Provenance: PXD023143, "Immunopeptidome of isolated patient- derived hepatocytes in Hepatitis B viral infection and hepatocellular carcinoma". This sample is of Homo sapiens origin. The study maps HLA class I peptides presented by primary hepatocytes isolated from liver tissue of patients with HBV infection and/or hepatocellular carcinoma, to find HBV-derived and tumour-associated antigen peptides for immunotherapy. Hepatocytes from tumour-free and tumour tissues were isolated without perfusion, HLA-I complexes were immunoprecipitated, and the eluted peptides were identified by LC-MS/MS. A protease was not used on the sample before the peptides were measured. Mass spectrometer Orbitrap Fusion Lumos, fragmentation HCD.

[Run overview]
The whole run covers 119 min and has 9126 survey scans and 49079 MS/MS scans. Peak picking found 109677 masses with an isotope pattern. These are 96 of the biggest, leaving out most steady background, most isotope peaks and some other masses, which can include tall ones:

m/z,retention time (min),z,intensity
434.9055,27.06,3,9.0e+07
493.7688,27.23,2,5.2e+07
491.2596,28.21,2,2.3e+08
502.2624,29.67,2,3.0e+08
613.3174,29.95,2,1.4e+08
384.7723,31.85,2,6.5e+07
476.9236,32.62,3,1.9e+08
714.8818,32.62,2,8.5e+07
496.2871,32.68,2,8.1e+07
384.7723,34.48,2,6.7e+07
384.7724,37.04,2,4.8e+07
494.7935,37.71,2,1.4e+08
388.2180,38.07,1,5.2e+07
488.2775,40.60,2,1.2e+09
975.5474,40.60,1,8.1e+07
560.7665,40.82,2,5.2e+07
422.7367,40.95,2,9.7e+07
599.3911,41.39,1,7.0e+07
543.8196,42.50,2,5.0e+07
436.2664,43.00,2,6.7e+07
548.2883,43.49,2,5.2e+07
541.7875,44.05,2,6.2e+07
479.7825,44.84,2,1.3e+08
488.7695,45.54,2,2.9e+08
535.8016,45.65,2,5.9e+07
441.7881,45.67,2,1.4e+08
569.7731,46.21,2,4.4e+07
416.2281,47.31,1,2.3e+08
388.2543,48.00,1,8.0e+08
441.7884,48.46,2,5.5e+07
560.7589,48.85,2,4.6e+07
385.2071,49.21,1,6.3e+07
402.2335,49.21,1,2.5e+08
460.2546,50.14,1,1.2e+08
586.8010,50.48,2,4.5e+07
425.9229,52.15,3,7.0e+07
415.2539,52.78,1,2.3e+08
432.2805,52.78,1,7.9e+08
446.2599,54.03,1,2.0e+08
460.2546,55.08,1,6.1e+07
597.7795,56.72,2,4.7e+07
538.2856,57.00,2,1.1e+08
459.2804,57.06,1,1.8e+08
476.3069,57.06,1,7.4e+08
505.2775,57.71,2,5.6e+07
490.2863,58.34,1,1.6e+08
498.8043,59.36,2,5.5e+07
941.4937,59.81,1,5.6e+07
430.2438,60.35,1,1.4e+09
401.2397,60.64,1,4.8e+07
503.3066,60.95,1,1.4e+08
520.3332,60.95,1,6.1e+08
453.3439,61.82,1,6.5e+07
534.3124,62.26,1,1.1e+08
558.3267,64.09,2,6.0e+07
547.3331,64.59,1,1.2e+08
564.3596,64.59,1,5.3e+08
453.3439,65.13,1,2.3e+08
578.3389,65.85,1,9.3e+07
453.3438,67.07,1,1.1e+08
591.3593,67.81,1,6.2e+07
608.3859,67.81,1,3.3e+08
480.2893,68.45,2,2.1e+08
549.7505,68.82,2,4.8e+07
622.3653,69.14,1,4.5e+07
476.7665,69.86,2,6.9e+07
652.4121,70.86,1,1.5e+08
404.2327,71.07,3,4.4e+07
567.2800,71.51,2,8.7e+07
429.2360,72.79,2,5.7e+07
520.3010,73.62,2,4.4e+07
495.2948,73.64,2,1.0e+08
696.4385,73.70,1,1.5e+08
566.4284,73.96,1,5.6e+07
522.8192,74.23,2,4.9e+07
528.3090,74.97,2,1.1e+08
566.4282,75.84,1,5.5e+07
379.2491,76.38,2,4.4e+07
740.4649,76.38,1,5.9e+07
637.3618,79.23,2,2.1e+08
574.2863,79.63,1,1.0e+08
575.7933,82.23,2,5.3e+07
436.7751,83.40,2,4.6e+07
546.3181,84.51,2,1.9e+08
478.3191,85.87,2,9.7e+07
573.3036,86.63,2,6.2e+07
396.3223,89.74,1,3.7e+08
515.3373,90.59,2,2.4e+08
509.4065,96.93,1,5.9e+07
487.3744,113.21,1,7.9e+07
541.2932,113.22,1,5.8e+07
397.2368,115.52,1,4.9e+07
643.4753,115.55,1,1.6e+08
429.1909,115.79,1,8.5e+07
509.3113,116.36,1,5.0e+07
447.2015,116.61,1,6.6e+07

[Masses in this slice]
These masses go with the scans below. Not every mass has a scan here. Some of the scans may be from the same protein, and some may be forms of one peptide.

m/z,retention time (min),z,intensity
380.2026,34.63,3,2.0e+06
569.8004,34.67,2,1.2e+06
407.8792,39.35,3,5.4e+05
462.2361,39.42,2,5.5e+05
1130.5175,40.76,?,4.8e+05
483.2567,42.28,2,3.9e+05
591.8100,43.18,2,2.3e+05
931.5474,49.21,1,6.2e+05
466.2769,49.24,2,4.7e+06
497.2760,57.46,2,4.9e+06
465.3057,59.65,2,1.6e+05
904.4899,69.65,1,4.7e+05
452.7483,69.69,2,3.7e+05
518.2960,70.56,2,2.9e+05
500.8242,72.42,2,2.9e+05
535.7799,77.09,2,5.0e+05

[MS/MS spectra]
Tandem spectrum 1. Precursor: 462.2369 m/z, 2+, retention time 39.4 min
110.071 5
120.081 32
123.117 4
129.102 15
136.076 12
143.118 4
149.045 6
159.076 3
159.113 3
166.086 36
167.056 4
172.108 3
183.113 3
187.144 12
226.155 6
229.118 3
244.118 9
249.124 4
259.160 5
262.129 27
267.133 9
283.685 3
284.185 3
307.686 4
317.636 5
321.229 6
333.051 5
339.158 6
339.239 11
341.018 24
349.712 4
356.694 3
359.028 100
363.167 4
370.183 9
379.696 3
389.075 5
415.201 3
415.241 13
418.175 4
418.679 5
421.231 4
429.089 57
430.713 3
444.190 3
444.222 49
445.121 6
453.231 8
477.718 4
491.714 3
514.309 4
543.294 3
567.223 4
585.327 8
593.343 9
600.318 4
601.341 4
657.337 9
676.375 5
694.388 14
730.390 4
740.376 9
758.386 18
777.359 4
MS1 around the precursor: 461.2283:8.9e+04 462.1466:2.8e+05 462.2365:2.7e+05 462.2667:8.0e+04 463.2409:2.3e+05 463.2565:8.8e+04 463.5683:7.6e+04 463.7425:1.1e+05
Assigned peaks: 166.086 = y1; 120.081 = F immonium; 758.386 = b8; 694.388 = b8-CH4SO; 339.239 = b3; 740.376 = b8-H2O; 593.343 = b7-CH4SO; 267.133 = y2; 657.337 = b7; 453.231 = p-H2O++; 226.155 = b2; 321.229 = b3-H2O; 567.223 = y6-H2O; 777.359 = y8-H2O; 249.124 = y2-H2O; 730.390 = a8; 363.167 = y4-H2O; 600.318 = b6; 379.696 = b8++; 415.201 = int(PIGM(+15.99)); 543.294 = b5
Sequences that fit:
1) KPIGM(+15.99)GGTF (99%)
Protein: Ester hydrolase C11orf54 (C11orf54, Q9H0W9)

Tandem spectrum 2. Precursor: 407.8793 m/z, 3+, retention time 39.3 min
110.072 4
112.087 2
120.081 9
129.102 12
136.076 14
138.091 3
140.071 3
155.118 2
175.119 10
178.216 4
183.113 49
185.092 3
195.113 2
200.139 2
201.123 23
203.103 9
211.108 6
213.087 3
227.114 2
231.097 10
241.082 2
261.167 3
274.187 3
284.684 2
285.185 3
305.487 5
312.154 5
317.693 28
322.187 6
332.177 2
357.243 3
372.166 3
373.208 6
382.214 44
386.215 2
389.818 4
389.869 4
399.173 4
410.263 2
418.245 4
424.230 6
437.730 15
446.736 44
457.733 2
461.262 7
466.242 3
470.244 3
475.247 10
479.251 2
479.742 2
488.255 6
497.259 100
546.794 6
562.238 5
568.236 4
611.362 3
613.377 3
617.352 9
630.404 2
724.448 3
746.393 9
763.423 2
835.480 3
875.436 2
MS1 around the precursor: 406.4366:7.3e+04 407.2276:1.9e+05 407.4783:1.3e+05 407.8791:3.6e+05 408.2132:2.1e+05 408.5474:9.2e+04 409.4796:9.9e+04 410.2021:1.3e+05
Assigned peaks: 497.259 = y8++; 446.736 = y7++; 382.214 = y6++; 317.693 = y5++; 201.123 = a2; 437.730 = y7-H2O++; 231.097 = int(TE); 175.119 = y1; 203.103 = int(TE-CO); 746.393 = y6-NH3; 120.081 = F immonium; 617.352 = y5-NH3; 461.262 = y3-NH3; 211.108 = b2-H2O; 373.208 = y6-H2O++; 488.255 = y8-H2O++; 322.187 = y2; 546.794 = y9++; 312.154 = b3-H2O; 213.087 = int(TE-H2O); 875.436 = y7-NH3; 112.087 = R-NH3 immonium; 763.423 = y6
Sequences that fit:
1) EVTEEGVRFR (99%)
Protein: Queuine tRNA-ribosyltransferase catalytic subunit 1 (QTRT1, Q9BXR0)

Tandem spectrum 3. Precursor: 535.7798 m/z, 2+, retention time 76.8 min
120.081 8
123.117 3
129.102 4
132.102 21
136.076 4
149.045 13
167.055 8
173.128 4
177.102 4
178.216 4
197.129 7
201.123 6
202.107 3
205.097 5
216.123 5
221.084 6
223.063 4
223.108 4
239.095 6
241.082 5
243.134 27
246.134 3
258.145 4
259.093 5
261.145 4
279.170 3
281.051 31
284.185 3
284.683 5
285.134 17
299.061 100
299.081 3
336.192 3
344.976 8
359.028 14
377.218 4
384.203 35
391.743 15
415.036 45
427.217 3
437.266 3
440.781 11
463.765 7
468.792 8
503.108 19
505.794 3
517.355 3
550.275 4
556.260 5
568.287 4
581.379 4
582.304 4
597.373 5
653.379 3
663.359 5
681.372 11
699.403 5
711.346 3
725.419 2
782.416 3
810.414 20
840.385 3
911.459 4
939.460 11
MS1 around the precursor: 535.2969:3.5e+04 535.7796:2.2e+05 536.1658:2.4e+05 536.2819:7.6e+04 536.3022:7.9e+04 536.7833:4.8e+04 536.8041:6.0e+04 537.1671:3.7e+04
Assigned peaks: 384.203 = b3; 243.134 = y2-H2O; 132.102 = y1; 810.414 = b7; 285.134 = b2; 939.460 = b8; 681.372 = b6; 120.081 = F immonium; 556.260 = int(PSLEE); 663.359 = b6-H2O; 261.145 = y2; 568.287 = b5; 550.275 = b5-H2O; 911.459 = a8; 782.416 = a7; 427.217 = int(PSLE); 653.379 = a6
Sequences that fit:
1) FHVPSLEEL (99%)
Protein: Ester hydrolase C11orf54 (C11orf54, Q9H0W9)

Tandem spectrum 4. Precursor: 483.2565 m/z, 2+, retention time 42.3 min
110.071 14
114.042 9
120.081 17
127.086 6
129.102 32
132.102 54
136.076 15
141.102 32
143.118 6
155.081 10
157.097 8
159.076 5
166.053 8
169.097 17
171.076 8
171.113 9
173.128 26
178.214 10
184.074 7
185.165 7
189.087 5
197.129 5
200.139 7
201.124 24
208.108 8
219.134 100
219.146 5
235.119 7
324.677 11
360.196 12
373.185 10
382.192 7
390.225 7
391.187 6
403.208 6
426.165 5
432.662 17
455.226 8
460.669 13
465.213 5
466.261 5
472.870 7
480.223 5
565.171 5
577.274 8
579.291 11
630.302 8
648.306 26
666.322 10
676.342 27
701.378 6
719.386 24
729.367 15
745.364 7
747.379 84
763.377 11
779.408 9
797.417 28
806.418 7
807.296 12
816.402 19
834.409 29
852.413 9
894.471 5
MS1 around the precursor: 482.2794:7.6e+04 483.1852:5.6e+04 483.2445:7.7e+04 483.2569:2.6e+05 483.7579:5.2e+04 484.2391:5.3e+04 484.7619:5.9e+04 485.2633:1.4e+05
Assigned peaks: 219.134 = y2; 747.379 = b8; 132.102 = y1; 141.102 = a2; 129.102 = int(GV-CO); 834.409 = b9; 797.417 = y8; 648.306 = b7; 201.124 = y2-H2O; 719.386 = a8; 816.402 = b9-H2O; 169.097 = b2; 729.367 = b8-H2O; 110.071 = H immonium; 579.291 = int(PHTSGV); 779.408 = y8-H2O; 577.274 = int(PPHTSG); 630.302 = b7-H2O; 157.097 = int(GV); 171.076 = int(TS-H2O); 235.119 = int(PH); 806.418 = a9; 403.208 = b4; 894.471 = y9; 189.087 = int(TS); 480.223 = int(PHTSG)
Sequences that fit:
1) APPHTSGVSL (99%)
Protein: Single Ig IL-1-related receptor (SIGIRR, Q6IA17)

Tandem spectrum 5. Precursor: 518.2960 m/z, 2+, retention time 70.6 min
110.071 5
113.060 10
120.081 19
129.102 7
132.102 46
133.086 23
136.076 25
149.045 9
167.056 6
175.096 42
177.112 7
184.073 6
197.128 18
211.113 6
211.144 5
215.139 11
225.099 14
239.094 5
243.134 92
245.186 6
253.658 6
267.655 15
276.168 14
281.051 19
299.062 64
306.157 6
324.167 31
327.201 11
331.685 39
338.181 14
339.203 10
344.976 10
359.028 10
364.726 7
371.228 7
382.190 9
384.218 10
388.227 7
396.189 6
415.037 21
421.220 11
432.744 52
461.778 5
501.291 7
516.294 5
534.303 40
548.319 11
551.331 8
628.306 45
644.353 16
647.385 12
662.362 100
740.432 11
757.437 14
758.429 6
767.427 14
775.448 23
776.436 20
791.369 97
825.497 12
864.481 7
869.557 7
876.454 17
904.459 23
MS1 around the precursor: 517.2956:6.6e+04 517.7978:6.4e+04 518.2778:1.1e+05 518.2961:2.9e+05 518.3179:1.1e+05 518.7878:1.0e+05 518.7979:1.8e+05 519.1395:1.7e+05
Assigned peaks: 662.362 = b6; 243.134 = y2-H2O; 132.102 = y1; 534.303 = b5; 331.685 = b6++; 324.167 = b3; 775.448 = b7; 644.353 = b6-H2O; 267.655 = b5++; 225.099 = b2; 757.437 = b7-H2O; 421.220 = b4; 339.203 = int(PLQ); 388.227 = b7++; 211.113 = b4++; 306.157 = b3-H2O; 110.071 = H immonium; 516.294 = b5-H2O
Sequences that fit:
1) HSVPLQLEL (99%)
Protein: Tumor necrosis factor receptor type 1-associated DEATH domain protein (TRADD, Q15628)
Probable co-eluting peptide: SHLPLVEEL (2+, m/z 518.79): 338.181 = b3; 548.319 = b5; 647.385 = b6; 776.436 = b7

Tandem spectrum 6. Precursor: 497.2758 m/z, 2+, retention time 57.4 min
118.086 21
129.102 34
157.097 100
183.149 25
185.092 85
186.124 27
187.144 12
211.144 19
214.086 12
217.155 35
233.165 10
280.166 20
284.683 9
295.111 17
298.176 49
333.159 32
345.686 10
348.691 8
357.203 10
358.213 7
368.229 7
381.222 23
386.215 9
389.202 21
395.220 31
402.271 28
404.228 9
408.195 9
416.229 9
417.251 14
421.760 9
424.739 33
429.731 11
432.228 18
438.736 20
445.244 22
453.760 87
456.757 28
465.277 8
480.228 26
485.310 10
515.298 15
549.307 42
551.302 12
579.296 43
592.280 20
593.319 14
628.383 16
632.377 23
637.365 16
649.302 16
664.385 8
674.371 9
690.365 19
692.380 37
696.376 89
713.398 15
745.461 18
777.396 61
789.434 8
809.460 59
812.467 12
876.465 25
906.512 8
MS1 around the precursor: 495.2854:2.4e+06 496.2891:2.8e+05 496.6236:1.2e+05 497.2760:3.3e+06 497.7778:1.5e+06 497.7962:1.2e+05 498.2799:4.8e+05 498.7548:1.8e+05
Assigned peaks: 157.097 = a2; 696.376 = y6; 453.760 = y8++; 185.092 = b2; 777.396 = b7; 809.460 = y7; 298.176 = b3; 549.307 = y5; 217.155 = y2; 333.159 = int(M(+15.99)GK); 402.271 = y4; 186.124 = int(GK); 480.228 = int(FM(+15.99)GK); 876.465 = b8; 183.149 = int(PL-CO); 632.377 = y6-CH4SO; 445.244 = b4; 118.086 = y1; 389.202 = b7++; 438.736 = b8++; 280.166 = b3-H2O; 592.280 = b5; 211.144 = int(PL); 690.365 = int(PLFM(+15.99)GK); 432.228 = int(M(+15.99)GKV); 745.461 = y7-CH4SO; 295.111 = int(FM(+15.99)); 649.302 = b6; 713.398 = b7-CH4SO; 417.251 = a4; 812.467 = b8-CH4SO; 429.731 = b8-H2O++; 485.310 = y5-CH4SO; 408.195 = int(LFM(+15.99)); 421.760 = y8-CH4SO++; 348.691 = y6++; 906.512 = y8; 465.277 = p-CH4SO++; 358.213 = int(PLF)
Sequences that fit:
1) SPLFM(+15.99)GKVV (99%)
Protein: Alpha-1-antitrypsin (SERPINA1, P01009)

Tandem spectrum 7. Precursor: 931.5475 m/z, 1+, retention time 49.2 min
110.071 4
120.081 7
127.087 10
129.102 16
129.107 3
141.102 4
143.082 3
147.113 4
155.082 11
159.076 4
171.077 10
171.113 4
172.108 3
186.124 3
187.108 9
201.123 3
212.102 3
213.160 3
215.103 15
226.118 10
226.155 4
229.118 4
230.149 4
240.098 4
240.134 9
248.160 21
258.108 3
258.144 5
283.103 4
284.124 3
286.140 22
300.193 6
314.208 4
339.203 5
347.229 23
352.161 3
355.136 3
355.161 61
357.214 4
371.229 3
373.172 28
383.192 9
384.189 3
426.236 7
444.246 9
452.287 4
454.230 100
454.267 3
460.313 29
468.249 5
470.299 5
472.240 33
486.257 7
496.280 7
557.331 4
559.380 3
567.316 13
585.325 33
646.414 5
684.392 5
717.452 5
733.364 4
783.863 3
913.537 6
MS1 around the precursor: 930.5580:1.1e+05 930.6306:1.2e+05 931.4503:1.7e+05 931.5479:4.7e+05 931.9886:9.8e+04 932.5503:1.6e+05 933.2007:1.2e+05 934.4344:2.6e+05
Assigned peaks: 454.230 = b5-H2O; 355.161 = b4-H2O; 585.325 = b6; 472.240 = b5; 460.313 = y4; 373.172 = b4; 347.229 = y3; 286.140 = b3; 248.160 = y2; 129.102 = y1-H2O; 215.103 = b2; 567.316 = b6-H2O; 444.246 = a5; 187.108 = a2; 913.537 = p-H2O; 300.193 = int(SVI); 717.452 = y7; 646.414 = y6; 684.392 = b7; 258.144 = a3; 147.113 = y1; 159.076 = int(AS); 357.214 = int(VASV); 171.113 = int(VA); 314.208 = int(IVT); 230.149 = y2-H2O; 557.331 = a6; 201.123 = int(VT); 559.380 = y5; 213.160 = int(VI); 371.229 = int(ASVI)
Sequences that fit:
1) DVASVIVTK (99%)
Protein: Signal recognition particle subunit SRP54 (SRP54, P61011)

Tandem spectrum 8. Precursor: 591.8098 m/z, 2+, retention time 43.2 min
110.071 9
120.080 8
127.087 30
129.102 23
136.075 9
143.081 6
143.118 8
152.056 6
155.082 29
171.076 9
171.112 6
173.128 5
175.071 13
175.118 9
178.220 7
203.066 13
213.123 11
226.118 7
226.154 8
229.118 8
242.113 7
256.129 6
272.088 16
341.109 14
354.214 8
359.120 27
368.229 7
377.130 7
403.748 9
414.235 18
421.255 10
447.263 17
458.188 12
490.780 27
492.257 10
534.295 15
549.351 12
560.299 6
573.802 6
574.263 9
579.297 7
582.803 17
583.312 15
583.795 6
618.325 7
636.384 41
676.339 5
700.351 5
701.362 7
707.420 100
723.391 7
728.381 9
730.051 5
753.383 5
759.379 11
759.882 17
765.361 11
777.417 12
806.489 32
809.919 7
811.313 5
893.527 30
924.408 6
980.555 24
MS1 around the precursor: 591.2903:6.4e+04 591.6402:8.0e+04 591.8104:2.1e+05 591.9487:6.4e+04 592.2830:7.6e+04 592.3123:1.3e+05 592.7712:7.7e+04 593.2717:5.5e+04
Assigned peaks: 707.420 = y6; 636.384 = y5; 806.489 = y7; 893.527 = y8; 359.120 = b4-H2O; 490.780 = y9++; 980.555 = y9; 582.803 = p-H2O++; 447.263 = y8++; 272.088 = b3-H2O; 534.295 = y10++; 175.071 = a2; 203.066 = b2; 458.188 = b5-H2O; 549.351 = y4; 421.255 = y3; 175.118 = y1; 403.748 = y7++; 354.214 = y6++; 120.080 = F immonium; 143.118 = int(VA-CO); 377.130 = b4; 171.112 = int(VA)
Sequences that fit:
1) DSSSVASKVFR (99%)
Protein: Atos homolog protein A (ATOSA, Q32MH5)

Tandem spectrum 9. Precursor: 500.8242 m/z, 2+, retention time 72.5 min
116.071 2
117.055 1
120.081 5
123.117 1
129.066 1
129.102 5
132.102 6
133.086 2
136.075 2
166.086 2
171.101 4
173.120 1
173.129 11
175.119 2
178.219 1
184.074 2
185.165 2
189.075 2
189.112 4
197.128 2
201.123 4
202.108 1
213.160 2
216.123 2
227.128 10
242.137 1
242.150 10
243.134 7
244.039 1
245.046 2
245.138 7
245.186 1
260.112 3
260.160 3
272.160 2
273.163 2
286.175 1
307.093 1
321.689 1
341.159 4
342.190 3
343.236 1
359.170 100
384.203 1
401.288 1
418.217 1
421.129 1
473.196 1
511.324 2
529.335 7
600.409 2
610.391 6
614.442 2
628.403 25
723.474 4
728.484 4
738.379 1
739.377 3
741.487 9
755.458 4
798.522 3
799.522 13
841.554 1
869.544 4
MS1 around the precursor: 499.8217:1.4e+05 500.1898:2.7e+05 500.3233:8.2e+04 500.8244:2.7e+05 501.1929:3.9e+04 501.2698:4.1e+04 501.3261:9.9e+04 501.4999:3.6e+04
Assigned peaks: 628.403 = b6; 242.150 = y2-H2O; 741.487 = b7; 529.335 = b5; 243.134 = y2-NH3; 132.102 = y1; 610.391 = b6-H2O; 723.474 = b7-H2O; 869.544 = b8; 260.160 = y2; 511.324 = b5-H2O; 600.409 = a6; 286.175 = int(SVV); 343.236 = b3; 841.554 = a8
Sequences that fit:
1) KTISVVLQL (99%)
Protein: DNA repair protein XRCC1 (XRCC1, P18887)

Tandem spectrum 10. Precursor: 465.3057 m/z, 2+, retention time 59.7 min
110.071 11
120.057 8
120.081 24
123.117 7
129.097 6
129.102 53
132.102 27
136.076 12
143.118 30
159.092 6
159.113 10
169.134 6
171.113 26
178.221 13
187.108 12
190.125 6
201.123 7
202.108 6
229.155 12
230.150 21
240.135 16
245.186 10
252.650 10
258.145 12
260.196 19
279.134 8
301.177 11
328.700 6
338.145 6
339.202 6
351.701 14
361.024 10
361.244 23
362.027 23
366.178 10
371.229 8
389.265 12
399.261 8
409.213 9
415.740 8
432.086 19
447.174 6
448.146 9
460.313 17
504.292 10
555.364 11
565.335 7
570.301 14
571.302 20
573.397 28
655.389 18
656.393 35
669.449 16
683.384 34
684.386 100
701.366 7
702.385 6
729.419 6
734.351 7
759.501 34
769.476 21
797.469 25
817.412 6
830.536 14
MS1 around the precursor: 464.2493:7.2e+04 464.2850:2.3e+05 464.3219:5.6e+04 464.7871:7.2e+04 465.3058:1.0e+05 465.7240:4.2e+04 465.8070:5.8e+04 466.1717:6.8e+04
Assigned peaks: 759.501 = y7; 143.118 = a2; 573.397 = y5; 132.102 = y1; 171.113 = b2; 361.244 = y3; 230.150 = a3; 260.196 = y2; 460.313 = y4; 240.135 = b3-H2O; 830.536 = y8; 258.145 = b3; 399.261 = int(SVIV); 371.229 = int(ASVI); 339.202 = b4-H2O
Sequences that fit:
1) VASVIVTKL (99%)
Protein: Signal recognition particle subunit SRP54 (SRP54, P61011)

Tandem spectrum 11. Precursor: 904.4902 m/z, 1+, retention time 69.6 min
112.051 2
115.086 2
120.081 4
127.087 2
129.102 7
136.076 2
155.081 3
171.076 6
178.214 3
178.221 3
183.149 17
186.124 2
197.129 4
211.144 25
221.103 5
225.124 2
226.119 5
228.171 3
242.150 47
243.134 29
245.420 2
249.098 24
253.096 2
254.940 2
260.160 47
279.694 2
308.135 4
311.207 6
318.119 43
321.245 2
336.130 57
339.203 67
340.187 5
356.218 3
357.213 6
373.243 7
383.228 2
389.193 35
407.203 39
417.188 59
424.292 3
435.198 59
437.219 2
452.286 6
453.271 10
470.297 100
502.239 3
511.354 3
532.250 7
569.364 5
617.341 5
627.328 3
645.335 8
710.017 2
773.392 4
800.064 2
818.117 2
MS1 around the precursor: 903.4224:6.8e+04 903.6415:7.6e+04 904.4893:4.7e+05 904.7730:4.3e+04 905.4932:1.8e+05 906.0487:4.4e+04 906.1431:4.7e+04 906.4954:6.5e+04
Assigned peaks: 470.297 = y4; 339.203 = int(PLQ); 435.198 = b4; 417.188 = b4-H2O; 336.130 = b3; 260.160 = y2; 242.150 = y2-H2O; 407.203 = a4; 211.144 = int(PL); 249.098 = b2; 183.149 = int(PL-CO); 453.271 = y4-NH3; 645.335 = b6; 532.250 = b5; 373.243 = y3; 452.286 = y4-H2O; 569.364 = y5; 221.103 = a2; 617.341 = a6; 308.135 = a3; 197.129 = int(VP); 773.392 = b7; 627.328 = b6-H2O
Sequences that fit:
1) (-17.03)-QHSVPLQL (99%)
Protein: Tumor necrosis factor receptor type 1-associated DEATH domain protein (TRADD, Q15628)

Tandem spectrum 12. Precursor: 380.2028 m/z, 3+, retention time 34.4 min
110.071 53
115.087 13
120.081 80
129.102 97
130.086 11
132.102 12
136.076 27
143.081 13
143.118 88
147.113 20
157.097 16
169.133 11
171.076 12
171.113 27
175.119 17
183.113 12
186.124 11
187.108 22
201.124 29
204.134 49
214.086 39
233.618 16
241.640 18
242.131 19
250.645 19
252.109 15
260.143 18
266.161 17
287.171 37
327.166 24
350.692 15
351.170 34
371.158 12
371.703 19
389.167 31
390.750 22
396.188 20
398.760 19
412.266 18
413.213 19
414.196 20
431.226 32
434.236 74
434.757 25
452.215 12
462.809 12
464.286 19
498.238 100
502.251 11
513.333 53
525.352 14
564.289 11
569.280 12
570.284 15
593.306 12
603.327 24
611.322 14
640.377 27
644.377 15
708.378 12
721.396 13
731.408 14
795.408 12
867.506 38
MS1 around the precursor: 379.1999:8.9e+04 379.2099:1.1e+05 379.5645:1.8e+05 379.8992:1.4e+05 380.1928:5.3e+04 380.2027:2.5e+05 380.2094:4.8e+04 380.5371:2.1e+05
Assigned peaks: 498.238 = y4; 129.102 = y1-H2O; 120.081 = F immonium; 204.134 = y2; 287.171 = y3-CH4SO; 351.170 = y3; 431.226 = b4; 327.166 = b3-NH3; 187.108 = y2-NH3; 147.113 = y1; 414.196 = b4-NH3; 413.213 = b4-H2O; 644.377 = y6-CH4SO; 611.322 = y5; 731.408 = y7-CH4SO; 795.408 = y7; 708.378 = y6; 130.086 = y1-NH3; 186.124 = y2-H2O
Sequences that fit:
1) NTKSPLFM(+15.99)GK (99%)
Protein: Alpha-1-antitrypsin (SERPINA1, P01009)

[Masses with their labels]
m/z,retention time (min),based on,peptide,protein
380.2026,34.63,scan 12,NTKSPLFM(+15.99)GK,SERPINA1
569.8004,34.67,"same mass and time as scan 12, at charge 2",NTKSPLFM(+15.99)GK,SERPINA1
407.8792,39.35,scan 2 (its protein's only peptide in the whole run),EVTEEGVRFR,QTRT1 (rests on one peptide)
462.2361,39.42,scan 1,KPIGM(+15.99)GGTF,C11orf54
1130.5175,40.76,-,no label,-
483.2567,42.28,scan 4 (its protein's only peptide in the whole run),APPHTSGVSL,SIGIRR (rests on one peptide)
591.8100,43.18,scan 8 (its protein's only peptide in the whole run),DSSSVASKVFR,ATOSA (rests on one peptide)
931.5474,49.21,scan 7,DVASVIVTK,SRP54
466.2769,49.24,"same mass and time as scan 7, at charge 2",DVASVIVTK,SRP54
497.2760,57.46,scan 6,SPLFM(+15.99)GKVV,SERPINA1
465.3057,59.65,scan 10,VASVIVTKL,SRP54
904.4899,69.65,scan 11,(-17.03)-QHSVPLQL,TRADD
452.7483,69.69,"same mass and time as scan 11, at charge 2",(-17.03)-QHSVPLQL,TRADD
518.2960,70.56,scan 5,HSVPLQLEL,TRADD
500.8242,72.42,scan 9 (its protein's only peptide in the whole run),KTISVVLQL,XRCC1 (rests on one peptide)
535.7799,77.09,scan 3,FHVPSLEEL,C11orf54

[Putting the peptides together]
- Scans 1 and 3: 2 peptides of Ester hydrolase C11orf54 (C11orf54, Q9H0W9). These scans cover residues 8-16 and 199-207 of its 315 residues.
- Scans 5 and 11: 2 peptides of Tumor necrosis factor receptor type 1-associated DEATH domain protein (TRADD, Q15628). These scans cover residues 109-118 of its 312 residues.
- Scans 6 and 12: 2 peptides of Alpha-1-antitrypsin (SERPINA1, P01009). These scans cover residues 402-413 of its 418 residues.
- Scans 7 and 10: 2 peptides of Signal recognition particle subunit SRP54 (SRP54, P61011). These scans cover residues 241-250 of its 504 residues.